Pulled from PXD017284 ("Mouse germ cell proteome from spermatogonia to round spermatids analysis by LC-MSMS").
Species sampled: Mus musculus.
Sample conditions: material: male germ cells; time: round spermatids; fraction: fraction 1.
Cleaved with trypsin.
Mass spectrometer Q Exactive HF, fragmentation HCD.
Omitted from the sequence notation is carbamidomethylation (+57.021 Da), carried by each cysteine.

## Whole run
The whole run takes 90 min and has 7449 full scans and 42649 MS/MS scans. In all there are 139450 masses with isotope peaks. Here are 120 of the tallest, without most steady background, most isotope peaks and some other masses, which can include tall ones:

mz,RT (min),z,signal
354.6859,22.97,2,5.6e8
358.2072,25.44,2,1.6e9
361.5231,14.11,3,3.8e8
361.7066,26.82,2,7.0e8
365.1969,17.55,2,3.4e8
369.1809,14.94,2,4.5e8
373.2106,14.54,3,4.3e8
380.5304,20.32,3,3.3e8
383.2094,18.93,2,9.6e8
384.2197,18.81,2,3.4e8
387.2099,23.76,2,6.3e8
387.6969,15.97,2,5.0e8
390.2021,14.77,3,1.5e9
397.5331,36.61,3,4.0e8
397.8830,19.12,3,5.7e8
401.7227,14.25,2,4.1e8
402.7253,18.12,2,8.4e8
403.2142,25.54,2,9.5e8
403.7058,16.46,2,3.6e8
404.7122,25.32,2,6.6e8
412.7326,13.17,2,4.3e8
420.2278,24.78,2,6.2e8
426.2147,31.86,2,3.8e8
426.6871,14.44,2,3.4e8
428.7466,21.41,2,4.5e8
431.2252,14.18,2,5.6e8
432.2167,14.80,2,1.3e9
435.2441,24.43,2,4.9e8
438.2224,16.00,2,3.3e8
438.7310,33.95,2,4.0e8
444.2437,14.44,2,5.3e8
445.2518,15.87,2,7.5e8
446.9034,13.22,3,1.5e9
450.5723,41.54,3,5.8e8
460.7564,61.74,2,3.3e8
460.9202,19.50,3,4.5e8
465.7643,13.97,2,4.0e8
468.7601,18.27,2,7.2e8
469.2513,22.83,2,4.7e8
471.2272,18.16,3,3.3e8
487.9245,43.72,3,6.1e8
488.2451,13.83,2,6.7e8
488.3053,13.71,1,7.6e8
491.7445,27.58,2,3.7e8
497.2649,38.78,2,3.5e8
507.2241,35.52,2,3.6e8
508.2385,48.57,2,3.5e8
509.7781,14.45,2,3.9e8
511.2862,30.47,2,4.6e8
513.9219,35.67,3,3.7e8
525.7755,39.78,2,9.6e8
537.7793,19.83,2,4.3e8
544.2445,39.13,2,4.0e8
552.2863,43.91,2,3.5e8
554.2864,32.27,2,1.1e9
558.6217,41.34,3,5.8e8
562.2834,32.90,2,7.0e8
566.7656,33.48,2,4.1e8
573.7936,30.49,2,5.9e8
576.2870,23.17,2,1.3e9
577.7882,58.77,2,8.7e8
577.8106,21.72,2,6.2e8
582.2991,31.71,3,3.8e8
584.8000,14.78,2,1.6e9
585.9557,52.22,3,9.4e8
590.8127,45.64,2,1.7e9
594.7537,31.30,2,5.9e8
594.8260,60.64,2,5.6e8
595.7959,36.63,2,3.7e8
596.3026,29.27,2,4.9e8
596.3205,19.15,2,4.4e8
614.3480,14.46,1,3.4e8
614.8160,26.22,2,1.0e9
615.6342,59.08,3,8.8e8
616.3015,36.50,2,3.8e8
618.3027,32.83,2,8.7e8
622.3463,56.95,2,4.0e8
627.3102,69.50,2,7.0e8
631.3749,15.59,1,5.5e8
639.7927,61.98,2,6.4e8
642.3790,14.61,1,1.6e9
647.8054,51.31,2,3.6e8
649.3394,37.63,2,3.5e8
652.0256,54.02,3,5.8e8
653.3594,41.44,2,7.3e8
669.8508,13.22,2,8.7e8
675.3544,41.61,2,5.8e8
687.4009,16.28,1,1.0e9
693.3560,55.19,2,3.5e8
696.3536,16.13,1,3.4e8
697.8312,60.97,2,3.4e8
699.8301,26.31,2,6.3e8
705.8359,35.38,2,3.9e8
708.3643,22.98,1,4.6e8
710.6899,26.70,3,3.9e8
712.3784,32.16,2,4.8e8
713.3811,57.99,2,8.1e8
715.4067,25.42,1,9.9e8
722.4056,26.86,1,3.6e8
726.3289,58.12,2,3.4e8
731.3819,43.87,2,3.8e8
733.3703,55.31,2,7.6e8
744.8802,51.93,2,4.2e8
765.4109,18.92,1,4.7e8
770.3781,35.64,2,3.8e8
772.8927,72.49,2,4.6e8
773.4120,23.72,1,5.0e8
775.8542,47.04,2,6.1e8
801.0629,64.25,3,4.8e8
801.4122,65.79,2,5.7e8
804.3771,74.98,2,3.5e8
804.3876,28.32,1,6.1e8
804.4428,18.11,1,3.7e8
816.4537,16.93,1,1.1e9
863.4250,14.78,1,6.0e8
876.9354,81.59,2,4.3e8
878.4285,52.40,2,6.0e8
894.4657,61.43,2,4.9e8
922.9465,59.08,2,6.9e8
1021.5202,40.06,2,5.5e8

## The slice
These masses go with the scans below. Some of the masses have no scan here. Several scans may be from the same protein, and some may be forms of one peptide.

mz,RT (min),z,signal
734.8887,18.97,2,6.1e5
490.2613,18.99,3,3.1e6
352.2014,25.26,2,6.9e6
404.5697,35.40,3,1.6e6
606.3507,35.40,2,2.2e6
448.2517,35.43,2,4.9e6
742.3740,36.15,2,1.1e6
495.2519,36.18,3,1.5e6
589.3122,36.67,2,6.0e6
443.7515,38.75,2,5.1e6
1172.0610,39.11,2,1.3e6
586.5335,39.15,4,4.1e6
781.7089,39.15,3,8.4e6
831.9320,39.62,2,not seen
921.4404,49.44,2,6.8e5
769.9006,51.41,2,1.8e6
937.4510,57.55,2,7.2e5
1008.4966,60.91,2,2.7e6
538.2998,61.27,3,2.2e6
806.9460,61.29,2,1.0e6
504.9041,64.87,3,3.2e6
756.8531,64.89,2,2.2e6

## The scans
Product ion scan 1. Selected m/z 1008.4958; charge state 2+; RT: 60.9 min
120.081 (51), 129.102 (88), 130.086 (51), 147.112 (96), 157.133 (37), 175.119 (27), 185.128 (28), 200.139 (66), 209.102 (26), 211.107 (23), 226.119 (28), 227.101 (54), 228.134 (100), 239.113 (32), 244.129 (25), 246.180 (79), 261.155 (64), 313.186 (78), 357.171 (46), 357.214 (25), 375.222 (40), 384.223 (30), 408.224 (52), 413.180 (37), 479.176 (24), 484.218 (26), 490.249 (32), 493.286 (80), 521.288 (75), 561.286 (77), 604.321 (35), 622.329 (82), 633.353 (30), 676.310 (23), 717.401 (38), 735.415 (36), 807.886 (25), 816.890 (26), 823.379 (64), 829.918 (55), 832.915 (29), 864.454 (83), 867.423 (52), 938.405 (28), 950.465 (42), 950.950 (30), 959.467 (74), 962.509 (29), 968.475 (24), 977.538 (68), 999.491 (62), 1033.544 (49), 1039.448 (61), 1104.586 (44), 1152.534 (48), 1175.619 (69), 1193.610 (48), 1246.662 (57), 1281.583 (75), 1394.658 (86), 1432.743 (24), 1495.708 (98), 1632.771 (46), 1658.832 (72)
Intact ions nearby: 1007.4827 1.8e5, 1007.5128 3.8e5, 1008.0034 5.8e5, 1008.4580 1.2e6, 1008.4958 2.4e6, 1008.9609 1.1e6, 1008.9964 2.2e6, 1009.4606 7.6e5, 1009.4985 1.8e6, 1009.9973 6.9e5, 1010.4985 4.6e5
Identified fragments:
y(1) +K: 147.112
y(2) +V: 246.180
y(3) +E: 375.222
y(4) +D: 490.249
y(5) +A: 561.286
y(6) +D: 676.310
y(7) +F: 823.379
y(8) +D: 938.405
y(9) +T: 1039.448
y(10) +I: 1152.534
y(11) +E: 1281.583
y(12) +I: 1394.658
y(13) +T: 1495.708
y(14) +H: 1632.771
y(14)^2: 816.890
b(2) +AL: 185.128
b(3) +Q: 313.186
b(4) +A: 384.223
b(6) +HT: 622.329
b(7) +I: 735.415
b(8) +E: 864.454
b(9) +I: 977.538
b(11) +TD: 1193.610
y(1)-18: 129.102
y(1)-17: 130.086
y(3)-18: 357.214
y(14)-18^2: 807.886
b(6)-18: 604.321
b(7)-18: 717.401
a(2): 157.133
prec-18^2: 999.491
internal AH: 209.102
internal HT: 239.113
internal TDFD: 479.176
imm(F): 120.081
Interpretation: ALQAHTIEITDFDADEVK
Chance of being right: 99%
Protein: Cancer-associated gene 1 protein homolog (Cage1, Q5IR70)

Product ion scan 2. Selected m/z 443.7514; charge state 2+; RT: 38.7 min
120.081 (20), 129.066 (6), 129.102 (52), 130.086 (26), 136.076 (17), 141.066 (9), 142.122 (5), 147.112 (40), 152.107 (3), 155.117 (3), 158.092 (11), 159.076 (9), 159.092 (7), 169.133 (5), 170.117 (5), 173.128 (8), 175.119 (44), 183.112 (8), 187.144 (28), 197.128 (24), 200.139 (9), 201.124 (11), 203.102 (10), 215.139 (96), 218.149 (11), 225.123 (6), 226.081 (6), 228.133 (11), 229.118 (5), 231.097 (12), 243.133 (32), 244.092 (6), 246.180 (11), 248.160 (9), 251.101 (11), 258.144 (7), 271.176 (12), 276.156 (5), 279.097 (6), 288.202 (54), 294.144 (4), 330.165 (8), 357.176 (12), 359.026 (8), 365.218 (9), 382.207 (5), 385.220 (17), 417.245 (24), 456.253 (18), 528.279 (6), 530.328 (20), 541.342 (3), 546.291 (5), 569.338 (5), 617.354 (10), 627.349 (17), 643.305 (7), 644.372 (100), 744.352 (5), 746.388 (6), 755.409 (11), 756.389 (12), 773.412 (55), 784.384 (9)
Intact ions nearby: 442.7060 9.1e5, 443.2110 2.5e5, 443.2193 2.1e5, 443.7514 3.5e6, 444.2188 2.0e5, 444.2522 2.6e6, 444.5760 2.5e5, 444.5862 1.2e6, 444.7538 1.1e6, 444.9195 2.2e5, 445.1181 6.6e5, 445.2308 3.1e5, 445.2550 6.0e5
Identified fragments:
y(1) +R: 175.119
y(2) +L: 288.202
y(3) +E: 417.245
y(4) +L: 530.328
y(5) +N: 644.372
y(6) +E: 773.412
b(2) +LE: 243.133
b(3) +N: 357.176
y(1)-17: 158.092
y(2)-17: 271.176
y(5)-17: 627.349
y(6)-18: 755.409
y(6)-17: 756.389
b(2)-18: 225.123
a(2): 215.139
internal NL-28: 200.139
internal EN-18: 226.081
internal NL: 228.133
internal EN: 244.092
Interpretation: LENLELR
Chance of being right: 50%
Lower-ranked matches: IENLELR, 50%
The I/L forms fit the peaks equally well.
Protein: Cancer-associated gene 1 protein homolog (Cage1, Q5IR70) (or a close relative)

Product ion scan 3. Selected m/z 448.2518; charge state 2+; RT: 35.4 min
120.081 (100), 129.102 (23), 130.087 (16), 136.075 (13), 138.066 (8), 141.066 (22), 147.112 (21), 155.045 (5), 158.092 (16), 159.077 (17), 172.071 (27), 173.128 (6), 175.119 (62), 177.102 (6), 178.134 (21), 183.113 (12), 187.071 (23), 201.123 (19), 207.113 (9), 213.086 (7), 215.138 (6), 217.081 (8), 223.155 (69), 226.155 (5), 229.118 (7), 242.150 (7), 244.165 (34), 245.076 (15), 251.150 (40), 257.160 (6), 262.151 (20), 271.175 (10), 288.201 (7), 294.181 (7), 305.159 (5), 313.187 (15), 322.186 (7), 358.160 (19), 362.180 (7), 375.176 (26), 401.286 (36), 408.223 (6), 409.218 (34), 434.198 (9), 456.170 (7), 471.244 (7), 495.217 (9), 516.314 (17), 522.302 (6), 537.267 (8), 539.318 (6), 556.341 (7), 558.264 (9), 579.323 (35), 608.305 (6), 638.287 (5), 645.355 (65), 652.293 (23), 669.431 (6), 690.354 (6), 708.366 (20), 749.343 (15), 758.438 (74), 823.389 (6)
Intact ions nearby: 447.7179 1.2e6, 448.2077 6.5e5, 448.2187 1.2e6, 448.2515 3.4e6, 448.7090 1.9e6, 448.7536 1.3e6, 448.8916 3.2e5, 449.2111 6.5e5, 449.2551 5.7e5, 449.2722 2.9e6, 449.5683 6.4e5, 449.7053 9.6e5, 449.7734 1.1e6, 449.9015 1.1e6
Identified fragments:
y(1) +R: 175.119
y(2) +I: 288.201
y(3) +L: 401.286
y(4) +D: 516.314
y(5) +E: 645.355
y(6) +L: 758.438
b(2) +HL: 251.150
b(4) +ED: 495.217
b(5) +L: 608.305
y(1)-17: 158.092
y(2)-17: 271.175
b(3)-18: 362.180
a(2): 223.155
internal LED: 358.160
internal LEDL: 471.244
Interpretation: HLEDLIR
Chance of being right: 98%
Protein: Cancer-associated gene 1 protein homolog (Cage1, Q5IR70)

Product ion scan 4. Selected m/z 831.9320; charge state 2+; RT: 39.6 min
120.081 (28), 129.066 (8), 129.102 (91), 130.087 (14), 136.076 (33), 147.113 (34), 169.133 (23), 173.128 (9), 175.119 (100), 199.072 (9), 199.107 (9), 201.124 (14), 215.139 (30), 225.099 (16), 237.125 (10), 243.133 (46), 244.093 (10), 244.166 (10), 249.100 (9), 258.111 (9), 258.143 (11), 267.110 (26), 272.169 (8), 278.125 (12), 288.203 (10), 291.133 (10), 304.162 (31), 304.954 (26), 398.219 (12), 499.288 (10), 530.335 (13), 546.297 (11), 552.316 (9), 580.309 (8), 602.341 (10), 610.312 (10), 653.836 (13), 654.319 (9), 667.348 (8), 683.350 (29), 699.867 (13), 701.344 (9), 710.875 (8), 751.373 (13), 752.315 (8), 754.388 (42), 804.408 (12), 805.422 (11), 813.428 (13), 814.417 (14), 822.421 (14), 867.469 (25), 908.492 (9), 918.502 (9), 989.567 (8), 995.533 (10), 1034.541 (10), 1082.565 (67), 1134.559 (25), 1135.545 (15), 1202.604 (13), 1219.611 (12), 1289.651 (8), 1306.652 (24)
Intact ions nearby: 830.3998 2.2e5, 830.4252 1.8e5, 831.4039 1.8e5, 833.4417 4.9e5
Identified fragments:
y(1) +R: 175.119
y(2) +E: 304.162
y(4) +LE: 546.297
y(5) +H: 683.350
y(6) +A: 754.388
y(7) +I: 867.469
y(8) +Q: 995.533
y(9) +S: 1082.565
y(10) +H: 1219.611
y(10)^2: 610.312
y(11) +S: 1306.652
y(11)^2: 653.836
b(2) +LE: 243.133
b(5) +ISH: 580.309
b(6) +S: 667.348
b(8) +QI: 908.492
y(10)-17: 1202.604
a(2): 215.139
a(5): 552.316
prec-18^2: 822.421
internal IS-28: 173.128
internal IS: 201.124
internal SH: 225.099
Interpretation: LEISHSQIAHLEER via the M+1 peak
Chance of being right: 99%
Protein: Cancer-associated gene 1 protein homolog (Cage1, Q5IR70)

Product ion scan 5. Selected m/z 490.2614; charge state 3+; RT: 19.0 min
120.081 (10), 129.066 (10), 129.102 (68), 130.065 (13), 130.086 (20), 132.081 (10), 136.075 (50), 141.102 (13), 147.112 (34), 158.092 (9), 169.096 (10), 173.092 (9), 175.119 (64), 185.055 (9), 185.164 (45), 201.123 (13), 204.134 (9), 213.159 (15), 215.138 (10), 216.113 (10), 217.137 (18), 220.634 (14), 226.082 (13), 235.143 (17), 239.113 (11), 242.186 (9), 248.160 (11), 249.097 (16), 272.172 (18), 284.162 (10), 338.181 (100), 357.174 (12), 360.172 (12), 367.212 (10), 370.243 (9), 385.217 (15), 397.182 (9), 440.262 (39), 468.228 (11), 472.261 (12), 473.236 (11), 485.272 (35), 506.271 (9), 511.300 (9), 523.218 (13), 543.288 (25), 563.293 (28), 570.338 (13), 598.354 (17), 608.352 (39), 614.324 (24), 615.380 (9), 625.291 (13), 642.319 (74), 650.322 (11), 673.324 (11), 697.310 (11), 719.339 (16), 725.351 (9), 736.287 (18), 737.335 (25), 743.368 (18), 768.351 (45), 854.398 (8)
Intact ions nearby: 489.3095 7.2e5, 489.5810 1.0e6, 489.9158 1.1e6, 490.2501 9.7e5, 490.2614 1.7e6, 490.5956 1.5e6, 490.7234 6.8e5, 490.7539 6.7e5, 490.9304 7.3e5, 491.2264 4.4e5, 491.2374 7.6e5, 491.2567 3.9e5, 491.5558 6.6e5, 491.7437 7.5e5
Identified fragments:
y(1) +K: 147.112
y(2) +T: 248.160
y(3) +H: 385.217
y(5) +SA: 543.288
y(6) +A: 614.324
y(7) +E: 743.368
b(2) +KL: 242.186
b(3) +Q: 370.243
b(4) +D: 485.272
b(5) +L: 598.354
y(1)-18: 129.102
y(1)-17: 130.086
y(3)-18: 367.212
y(7)-18: 725.351
y(8)-17: 854.398
Interpretation: KLQDLQEASAHTK
Chance of being right: 99%
Protein: Cancer-associated gene 1 protein homolog (Cage1, Q5IR70)

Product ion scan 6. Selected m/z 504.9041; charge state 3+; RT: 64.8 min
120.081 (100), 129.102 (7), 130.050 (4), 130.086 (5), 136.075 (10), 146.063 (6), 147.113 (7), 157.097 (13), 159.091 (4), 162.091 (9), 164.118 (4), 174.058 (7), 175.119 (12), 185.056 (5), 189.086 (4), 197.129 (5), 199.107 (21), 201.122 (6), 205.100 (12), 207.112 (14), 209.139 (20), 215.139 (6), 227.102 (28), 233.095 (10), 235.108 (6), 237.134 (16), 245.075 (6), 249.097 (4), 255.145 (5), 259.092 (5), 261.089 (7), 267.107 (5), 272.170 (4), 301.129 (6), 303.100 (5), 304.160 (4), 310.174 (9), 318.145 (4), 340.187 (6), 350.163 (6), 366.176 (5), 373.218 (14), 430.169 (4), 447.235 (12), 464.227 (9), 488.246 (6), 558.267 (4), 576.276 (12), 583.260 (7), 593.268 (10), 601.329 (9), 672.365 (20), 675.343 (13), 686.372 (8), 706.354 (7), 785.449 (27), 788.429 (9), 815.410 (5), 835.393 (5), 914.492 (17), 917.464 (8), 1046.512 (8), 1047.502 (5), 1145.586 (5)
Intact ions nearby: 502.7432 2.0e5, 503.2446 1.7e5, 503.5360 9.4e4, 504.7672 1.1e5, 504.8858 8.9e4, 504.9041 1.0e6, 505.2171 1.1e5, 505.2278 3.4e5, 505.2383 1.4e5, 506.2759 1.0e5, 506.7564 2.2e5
Identified fragments:
y(1) +K: 147.113
y(2) +Y: 310.174
y(3) +H: 447.235
y(4) +E: 576.276
y(5) +V: 675.343
y(6) +L: 788.429
y(7) +E: 917.464
y(8) +E: 1046.512
b(2) +FS: 235.108
y(1)-18: 129.102
y(1)-17: 130.086
y(4)-18: 558.267
b(3)-18: 318.145
b(10)-18^2: 593.268
a(2): 207.112
internal VEH: 366.176
internal EHY: 430.169
imm(F): 120.081
imm(Y): 136.075
Interpretation: FSTMEELVEHYK
Chance of being right: 99%
Protein: SH2/SH3 adapter protein Nck1 (Nck1, Q99M51)

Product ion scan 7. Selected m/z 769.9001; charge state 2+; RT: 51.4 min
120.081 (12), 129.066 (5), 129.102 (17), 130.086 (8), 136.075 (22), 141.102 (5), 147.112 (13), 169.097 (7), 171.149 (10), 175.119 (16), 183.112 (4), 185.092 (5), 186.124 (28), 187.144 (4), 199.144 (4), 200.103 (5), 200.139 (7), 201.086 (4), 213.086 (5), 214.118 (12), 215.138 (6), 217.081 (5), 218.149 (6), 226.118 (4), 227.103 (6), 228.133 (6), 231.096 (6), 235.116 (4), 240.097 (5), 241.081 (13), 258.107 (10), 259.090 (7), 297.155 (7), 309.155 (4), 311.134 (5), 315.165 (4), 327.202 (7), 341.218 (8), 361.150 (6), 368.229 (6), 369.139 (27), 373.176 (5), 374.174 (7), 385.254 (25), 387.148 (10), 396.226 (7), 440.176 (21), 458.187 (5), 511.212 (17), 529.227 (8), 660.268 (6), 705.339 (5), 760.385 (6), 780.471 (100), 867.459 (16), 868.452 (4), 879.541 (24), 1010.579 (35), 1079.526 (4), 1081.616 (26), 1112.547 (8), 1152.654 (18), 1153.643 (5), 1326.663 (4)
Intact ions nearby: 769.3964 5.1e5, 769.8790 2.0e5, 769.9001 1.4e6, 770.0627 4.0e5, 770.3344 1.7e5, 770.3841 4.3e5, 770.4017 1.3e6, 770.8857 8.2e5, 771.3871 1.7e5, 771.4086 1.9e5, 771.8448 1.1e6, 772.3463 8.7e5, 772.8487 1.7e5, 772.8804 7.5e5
Identified fragments:
y(1) +R: 175.119
y(3) +PL: 385.254
y(7): 780.471
y(8) +V: 879.541
y(9) +M: 1010.579
y(10) +A: 1081.616
y(11) +A: 1152.654
b(2) +EE: 259.090
b(3) +Q: 387.148
b(4) +A: 458.187
b(5) +A: 529.227
b(6) +M: 660.268
y(3)-17: 368.229
b(2)-18: 241.081
b(3)-18: 369.139
b(4)-18: 440.176
b(5)-18: 511.212
a(2): 231.096
internal QA: 200.103
internal PQ: 226.118
internal EQ-18: 240.097
internal EQ: 258.107
internal PQA: 297.155
internal VPQA: 396.226
Interpretation: EEQAAMVPQAVPLR
Chance of being right: 99%
Protein: Palmitoyltransferase ZDHHC12 (Zdhhc12, Q8VC90)

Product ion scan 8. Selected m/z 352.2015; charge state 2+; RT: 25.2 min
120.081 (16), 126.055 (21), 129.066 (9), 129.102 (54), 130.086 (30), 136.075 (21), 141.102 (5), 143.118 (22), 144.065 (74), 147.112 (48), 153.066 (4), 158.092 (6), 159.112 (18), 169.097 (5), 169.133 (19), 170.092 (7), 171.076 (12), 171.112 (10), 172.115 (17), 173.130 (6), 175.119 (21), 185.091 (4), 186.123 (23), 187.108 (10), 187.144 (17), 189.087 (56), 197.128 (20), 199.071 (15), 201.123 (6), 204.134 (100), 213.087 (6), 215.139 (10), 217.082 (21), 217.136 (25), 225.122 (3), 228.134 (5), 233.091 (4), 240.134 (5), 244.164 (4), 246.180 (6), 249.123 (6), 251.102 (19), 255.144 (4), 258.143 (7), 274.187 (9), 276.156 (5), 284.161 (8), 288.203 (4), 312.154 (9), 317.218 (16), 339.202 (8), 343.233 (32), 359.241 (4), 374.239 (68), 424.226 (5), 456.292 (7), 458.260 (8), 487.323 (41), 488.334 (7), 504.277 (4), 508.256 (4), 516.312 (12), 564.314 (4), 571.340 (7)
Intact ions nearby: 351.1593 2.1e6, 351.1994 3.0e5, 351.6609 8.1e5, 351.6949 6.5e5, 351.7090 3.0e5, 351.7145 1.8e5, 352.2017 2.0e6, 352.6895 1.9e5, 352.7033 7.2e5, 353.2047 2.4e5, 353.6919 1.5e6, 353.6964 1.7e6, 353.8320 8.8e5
Identified fragments:
y(1) +K: 147.112
y(2) +G: 204.134
y(3) +I: 317.218
y(4) +G: 374.239
y(5) +L: 487.323
y(5)^2: 244.164
b(2) +DT: 217.082
y(1)-18: 129.102
y(1)-17: 130.086
y(2)-18: 186.123
y(2)-17: 187.108
y(6)-17: 571.340
b(2)-18: 199.071
b(3)-18: 312.154
a(2): 189.087
internal GIG: 228.134
Interpretation: DTLGIGK
Chance of being right: 80%
Lower-ranked matches: DTLGLGK, 15%
The I/L forms fit the peaks equally well.
Protein: SH2/SH3 adapter protein Nck1 (Nck1, Q99M51) (or a close relative)

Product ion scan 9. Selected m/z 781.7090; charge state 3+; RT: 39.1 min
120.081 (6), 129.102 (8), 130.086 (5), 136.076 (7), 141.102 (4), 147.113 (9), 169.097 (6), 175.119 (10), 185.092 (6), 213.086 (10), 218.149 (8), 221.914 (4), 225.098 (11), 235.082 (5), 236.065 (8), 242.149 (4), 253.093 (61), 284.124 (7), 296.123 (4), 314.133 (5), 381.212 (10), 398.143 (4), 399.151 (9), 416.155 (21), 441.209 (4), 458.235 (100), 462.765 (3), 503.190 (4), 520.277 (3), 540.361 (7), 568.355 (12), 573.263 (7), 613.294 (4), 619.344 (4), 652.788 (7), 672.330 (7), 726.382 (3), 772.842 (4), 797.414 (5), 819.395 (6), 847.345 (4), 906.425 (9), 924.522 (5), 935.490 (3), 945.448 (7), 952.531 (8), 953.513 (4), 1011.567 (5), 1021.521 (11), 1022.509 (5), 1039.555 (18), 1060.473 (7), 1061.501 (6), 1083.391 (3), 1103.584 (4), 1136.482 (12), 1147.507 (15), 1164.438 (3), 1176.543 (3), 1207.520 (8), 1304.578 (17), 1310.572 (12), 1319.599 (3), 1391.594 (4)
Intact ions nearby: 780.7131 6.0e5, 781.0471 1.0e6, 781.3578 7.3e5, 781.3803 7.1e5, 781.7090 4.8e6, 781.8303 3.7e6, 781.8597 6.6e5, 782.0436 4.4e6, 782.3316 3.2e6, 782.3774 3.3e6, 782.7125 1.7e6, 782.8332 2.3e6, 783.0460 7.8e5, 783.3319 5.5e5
Identified fragments:
y(1) +R: 175.119
y(4) +PGE: 458.235
y(5) +D: 573.263
y(6) +V: 672.330
y(7) +F: 819.395
y(8) +S: 906.425
y(10) +DD: 1136.482
y(11) +A: 1207.520
y(12) +P: 1304.578
y(12)^2: 652.788
y(13) +S: 1391.594
b(5): 568.355
b(9): 952.531
b(10) +S: 1039.555
b(10)^2: 520.277
y(4)-17: 441.209
b(9)-17: 935.490
b(10)-17: 1022.509
a(5): 540.361
a(9): 924.522
internal PA-28: 141.102
internal PA: 169.097
internal PS: 185.092
internal PD: 213.086
internal PAD: 284.124
internal PDT-18: 296.123
internal PDT: 314.133
internal PSVP: 381.212
internal PADD: 399.151
imm(F): 120.081
Interpretation: RKPSVPDTASPADDSFVDPGER
Chance of being right: 99%
Protein: SH2/SH3 adapter protein Nck1 (Nck1, Q99M51)

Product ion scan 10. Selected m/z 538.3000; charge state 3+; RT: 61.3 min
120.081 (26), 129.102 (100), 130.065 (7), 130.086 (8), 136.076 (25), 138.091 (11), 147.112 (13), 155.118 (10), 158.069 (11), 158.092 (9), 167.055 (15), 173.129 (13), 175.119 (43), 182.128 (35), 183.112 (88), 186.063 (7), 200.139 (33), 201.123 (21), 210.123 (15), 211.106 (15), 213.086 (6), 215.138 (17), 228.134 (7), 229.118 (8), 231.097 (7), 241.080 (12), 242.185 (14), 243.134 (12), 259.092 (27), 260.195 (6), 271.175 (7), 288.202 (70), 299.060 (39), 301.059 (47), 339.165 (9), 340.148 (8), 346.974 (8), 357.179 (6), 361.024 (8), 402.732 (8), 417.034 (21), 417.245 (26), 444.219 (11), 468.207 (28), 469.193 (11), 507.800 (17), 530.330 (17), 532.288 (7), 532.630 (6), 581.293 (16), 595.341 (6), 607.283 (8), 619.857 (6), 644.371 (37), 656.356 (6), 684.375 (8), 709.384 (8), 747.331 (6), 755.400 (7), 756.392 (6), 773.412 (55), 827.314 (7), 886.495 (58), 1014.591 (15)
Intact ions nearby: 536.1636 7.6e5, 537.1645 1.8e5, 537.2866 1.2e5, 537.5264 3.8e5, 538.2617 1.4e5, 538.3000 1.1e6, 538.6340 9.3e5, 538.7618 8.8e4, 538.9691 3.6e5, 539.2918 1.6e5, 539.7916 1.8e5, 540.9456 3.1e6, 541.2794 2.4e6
Identified fragments:
y(1) +R: 175.119
y(2) +L: 288.202
y(3) +E: 417.245
y(4) +L: 530.330
y(5) +N: 644.371
y(6) +E: 773.412
y(7) +L: 886.495
y(8) +K: 1014.591
y(8)^2: 507.800
b(2) +QV: 228.134
b(3) +E: 357.179
y(1)-17: 158.092
y(2)-17: 271.175
y(6)-18: 755.400
y(6)-17: 756.392
y(10)-18^2: 619.857
y(11)-18^2: 684.375
b(2)-18: 210.123
b(2)-17: 211.106
b(3)-18: 339.165
b(3)-17: 340.148
b(4)-18: 468.207
b(4)-17: 469.193
b(5)-18: 581.293
b(6)-18: 709.384
a(2): 200.139
prec-17^3: 532.630
internal VE-28: 201.123
internal EL-28: 215.138
internal VE: 229.118
internal EE-28: 231.097
internal EE-18: 241.080
internal LK: 242.185
internal EL: 243.134
internal EE: 259.092
Interpretation: QVEELKLENLELR
Chance of being right: 99%
Protein: Cancer-associated gene 1 protein homolog (Cage1, Q5IR70)

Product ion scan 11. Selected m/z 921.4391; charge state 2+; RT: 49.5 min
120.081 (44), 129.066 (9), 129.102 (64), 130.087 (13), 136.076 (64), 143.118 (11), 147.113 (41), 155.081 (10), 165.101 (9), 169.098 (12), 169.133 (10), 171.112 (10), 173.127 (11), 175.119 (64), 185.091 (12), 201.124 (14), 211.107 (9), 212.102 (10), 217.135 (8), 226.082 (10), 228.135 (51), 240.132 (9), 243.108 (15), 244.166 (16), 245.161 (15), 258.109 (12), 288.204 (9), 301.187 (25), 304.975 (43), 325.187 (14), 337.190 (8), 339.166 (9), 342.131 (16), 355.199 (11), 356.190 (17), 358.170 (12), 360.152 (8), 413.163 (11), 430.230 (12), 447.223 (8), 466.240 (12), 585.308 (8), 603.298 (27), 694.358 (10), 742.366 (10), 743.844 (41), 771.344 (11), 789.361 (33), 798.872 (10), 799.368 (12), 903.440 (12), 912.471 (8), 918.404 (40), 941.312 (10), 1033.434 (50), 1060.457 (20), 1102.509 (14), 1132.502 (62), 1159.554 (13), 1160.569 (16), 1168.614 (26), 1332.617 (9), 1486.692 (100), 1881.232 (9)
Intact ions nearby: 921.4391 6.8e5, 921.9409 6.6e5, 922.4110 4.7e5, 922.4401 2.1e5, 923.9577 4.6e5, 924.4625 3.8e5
Identified fragments:
y(1) +R: 175.119
y(4) +SFG: 466.240
y(5) +H: 603.298
y(7) +GE: 789.361
y(8) +E: 918.404
y(9) +D: 1033.434
y(10) +V: 1132.502
y(12) +SI: 1332.617
y(14) +PG: 1486.692
y(14)^2: 743.844
b(2) +LN: 228.135
b(3) +Q: 356.190
y(15)-18^2: 798.872
y(15)-17^2: 799.368
b(2)-17: 211.107
b(3)-17: 339.166
internal PG: 155.081
internal SI-28: 173.127
internal SI: 201.124
internal NQ: 243.108
internal PGSI: 355.199
imm(F): 120.081
Interpretation: LNQPGSIVDEGEHSFGR
Chance of being right: 99%
Protein: Rab11 family-interacting protein 2 (Rab11fip2, G3XA57)

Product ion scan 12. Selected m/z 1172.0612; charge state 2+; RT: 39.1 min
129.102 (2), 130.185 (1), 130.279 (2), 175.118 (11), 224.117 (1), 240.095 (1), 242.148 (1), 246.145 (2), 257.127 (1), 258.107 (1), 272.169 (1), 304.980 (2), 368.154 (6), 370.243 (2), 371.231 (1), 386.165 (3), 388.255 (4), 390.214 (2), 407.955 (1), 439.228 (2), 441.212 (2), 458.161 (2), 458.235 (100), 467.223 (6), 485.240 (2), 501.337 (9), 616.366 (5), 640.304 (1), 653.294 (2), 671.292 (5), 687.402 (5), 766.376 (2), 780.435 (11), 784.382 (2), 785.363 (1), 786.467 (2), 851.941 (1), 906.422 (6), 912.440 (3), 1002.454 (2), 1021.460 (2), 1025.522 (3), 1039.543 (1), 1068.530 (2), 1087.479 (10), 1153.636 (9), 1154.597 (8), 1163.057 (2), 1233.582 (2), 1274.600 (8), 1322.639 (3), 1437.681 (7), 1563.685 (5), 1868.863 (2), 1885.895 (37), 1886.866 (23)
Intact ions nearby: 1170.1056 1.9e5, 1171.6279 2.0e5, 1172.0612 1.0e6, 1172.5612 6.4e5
The same neutral mass as scan 9, at another charge and at about the same time. The peaks in common include scan 9's b(10), y(1), y(4) and y(8).
Identified fragments:
y(1) +R: 175.118
y(4) +PGE: 458.235
y(8): 906.422
y(9) +D: 1021.460
y(15): 1563.685
b(7): 780.435
b(10) +TAS: 1039.543
b(14): 1437.681
b(18): 1885.895
y(4)-17: 441.212
b(18)-17: 1868.863
prec-18^2: 1163.057
Interpretation: RKPSVPDTASPADDSFVDPGER
Chance of being right: 90%
Protein: SH2/SH3 adapter protein Nck1 (Nck1, Q99M51)

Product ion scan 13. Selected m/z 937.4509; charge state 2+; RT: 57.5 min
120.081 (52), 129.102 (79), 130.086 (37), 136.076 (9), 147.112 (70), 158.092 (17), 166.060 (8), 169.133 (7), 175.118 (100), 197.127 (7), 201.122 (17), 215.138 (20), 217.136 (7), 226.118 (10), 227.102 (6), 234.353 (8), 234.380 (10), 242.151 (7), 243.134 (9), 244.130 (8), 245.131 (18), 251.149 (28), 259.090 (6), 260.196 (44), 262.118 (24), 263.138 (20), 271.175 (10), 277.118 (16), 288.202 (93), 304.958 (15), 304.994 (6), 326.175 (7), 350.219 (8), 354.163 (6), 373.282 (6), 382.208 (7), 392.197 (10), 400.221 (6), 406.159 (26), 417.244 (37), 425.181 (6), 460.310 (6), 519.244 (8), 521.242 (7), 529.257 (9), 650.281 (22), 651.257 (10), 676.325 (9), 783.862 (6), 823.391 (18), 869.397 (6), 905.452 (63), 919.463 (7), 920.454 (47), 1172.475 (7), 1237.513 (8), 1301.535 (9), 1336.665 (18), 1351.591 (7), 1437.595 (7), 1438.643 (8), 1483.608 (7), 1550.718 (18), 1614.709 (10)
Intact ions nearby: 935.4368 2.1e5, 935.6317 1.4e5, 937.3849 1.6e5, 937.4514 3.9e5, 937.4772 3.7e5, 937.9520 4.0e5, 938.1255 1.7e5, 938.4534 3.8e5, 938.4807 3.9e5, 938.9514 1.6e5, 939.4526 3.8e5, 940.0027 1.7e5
Identified fragments:
y(1) +K: 147.112
y(2) +I: 260.196
y(3) +L: 373.282
y(4) +S: 460.310
b(2) +FN: 262.118
b(3) +Y: 425.181
b(9): 1172.475
b(10)^2 +E: 651.257
b(13) +LSL: 1614.709
y(1)-18: 129.102
y(1)-17: 130.086
b(10)-64: 1237.513
b(12)-18: 1483.608
b(13)-64: 1550.718
prec-64^2: 905.452
imm(F): 120.081
imm(Y): 136.076
Interpretation: FNYM[+15.9949]AEREDELSLIK
Chance of being right: 99%
Protein: SH2/SH3 adapter protein Nck1 (Nck1, Q99M51)

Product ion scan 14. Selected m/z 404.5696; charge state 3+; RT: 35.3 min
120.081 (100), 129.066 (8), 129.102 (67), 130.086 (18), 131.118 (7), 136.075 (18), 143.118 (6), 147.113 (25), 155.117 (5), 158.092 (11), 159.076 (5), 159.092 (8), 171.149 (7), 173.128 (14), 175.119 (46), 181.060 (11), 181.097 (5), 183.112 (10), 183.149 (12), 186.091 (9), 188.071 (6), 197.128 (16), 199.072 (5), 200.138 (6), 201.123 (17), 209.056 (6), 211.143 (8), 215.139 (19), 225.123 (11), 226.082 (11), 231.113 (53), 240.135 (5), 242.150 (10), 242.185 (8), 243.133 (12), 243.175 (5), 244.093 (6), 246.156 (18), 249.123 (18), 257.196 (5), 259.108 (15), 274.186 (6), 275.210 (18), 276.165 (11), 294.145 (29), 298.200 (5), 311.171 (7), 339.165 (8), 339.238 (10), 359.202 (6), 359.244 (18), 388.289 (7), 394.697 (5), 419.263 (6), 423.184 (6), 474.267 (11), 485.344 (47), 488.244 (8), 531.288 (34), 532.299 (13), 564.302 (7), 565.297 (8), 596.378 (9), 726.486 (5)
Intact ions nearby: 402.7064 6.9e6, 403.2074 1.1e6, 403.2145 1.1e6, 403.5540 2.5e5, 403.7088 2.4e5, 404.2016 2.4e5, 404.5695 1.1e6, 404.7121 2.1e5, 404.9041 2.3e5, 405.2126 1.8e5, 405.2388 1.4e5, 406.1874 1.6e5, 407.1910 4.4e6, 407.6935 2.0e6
Identified fragments:
y(1) +K: 147.113
y(2) +K: 275.210
y(3) +L: 388.289
y(4) +P: 485.344
y(4)^2: 243.175
y(6) +LQ: 726.486
b(2) +EN: 244.093
y(1)-18: 129.102
y(1)-17: 130.086
y(2)-18: 257.196
y(5)-17: 596.378
y(7)-18^2: 419.263
b(2)-18: 226.082
b(3)-18: 339.165
Interpretation: ENLELQPLKK
Chance of being right: 99%
Protein: Cancer-associated gene 1 protein homolog (Cage1, Q5IR70)

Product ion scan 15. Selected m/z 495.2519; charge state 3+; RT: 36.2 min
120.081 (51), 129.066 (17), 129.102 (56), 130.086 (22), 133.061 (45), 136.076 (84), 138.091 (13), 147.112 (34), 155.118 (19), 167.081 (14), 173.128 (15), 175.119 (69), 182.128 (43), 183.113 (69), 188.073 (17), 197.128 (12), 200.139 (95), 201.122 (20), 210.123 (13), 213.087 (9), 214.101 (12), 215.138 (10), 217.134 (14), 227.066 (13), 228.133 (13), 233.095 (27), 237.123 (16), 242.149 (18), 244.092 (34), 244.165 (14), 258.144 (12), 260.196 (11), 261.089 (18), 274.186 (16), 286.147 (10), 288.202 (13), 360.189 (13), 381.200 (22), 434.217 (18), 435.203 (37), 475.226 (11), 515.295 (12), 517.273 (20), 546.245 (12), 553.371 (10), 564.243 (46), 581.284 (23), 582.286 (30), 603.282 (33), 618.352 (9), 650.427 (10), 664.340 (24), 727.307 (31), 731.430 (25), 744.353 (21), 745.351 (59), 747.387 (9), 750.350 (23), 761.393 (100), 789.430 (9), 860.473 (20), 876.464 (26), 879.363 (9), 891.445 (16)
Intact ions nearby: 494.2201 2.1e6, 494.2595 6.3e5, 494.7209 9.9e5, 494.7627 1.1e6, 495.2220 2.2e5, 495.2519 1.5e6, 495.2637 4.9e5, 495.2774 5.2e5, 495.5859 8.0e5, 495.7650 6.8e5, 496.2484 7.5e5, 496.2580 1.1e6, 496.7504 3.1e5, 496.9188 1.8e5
Identified fragments:
y(1) +R: 175.119
y(3) +ME: 435.203
y(4) +E: 564.243
y(5) +Y: 727.307
y(2)-18: 286.147
b(10)-17^2: 582.286
imm(Y): 136.076
Interpretation: IKEVVSTYEMER
Chance of being right: 90%
Protein: Cilia- and flagella-associated protein 43 (Cfap43, E9Q7R9)

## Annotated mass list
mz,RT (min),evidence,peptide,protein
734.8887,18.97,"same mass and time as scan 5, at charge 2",KLQDLQEASAHTK,Cage1
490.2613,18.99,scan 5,KLQDLQEASAHTK,Cage1
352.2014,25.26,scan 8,DTLGIGK (I or L uncertain),Nck1 (or a close relative)
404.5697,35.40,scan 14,ENLELQPLKK,Cage1
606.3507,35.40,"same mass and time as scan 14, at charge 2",ENLELQPLKK,Cage1
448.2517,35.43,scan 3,HLEDLIR,Cage1
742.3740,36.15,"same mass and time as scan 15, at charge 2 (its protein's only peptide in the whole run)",IKEVVSTYEMER,Cfap43 (rests on one peptide)
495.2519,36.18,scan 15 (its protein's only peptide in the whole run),IKEVVSTYEMER,Cfap43 (rests on one peptide)
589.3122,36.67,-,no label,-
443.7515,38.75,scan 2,LENLELR (I or L uncertain),Cage1 (or a close relative)
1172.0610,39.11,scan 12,RKPSVPDTASPADDSFVDPGER,Nck1
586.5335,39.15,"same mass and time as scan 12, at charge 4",RKPSVPDTASPADDSFVDPGER,Nck1
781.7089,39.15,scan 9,RKPSVPDTASPADDSFVDPGER,Nck1
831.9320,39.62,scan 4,LEISHSQIAHLEER via the M+1 peak,Cage1
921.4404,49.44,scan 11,LNQPGSIVDEGEHSFGR,Rab11fip2
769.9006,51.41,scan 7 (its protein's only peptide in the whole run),EEQAAMVPQAVPLR,Zdhhc12 (rests on one peptide)
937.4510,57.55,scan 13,FNYM[+15.9949]AEREDELSLIK,Nck1
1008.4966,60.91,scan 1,ALQAHTIEITDFDADEVK,Cage1
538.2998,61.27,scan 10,QVEELKLENLELR,Cage1
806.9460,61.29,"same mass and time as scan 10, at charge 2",QVEELKLENLELR,Cage1
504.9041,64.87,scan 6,FSTMEELVEHYK,Nck1
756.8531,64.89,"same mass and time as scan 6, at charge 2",FSTMEELVEHYK,Nck1

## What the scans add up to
- Scans 1, 2, 3, 4, 5, 10 and 14: 7 peptides of Cancer-associated gene 1 protein homolog (Cage1, Q5IR70). These scans cover residues 390-402, 545-557, 609-618, 697-714, 790-803 and 806-812 of its 849 residues. 1 of the peptides could also come from a close relative.
- Scans 6, 8, 9, 12 and 13: 4 peptides of SH2/SH3 adapter protein Nck1 (Nck1, Q99M51). These scans cover residues 73-79, 82-103, 115-129 and 346-357 of its 377 residues. 1 of the peptides could also come from a close relative.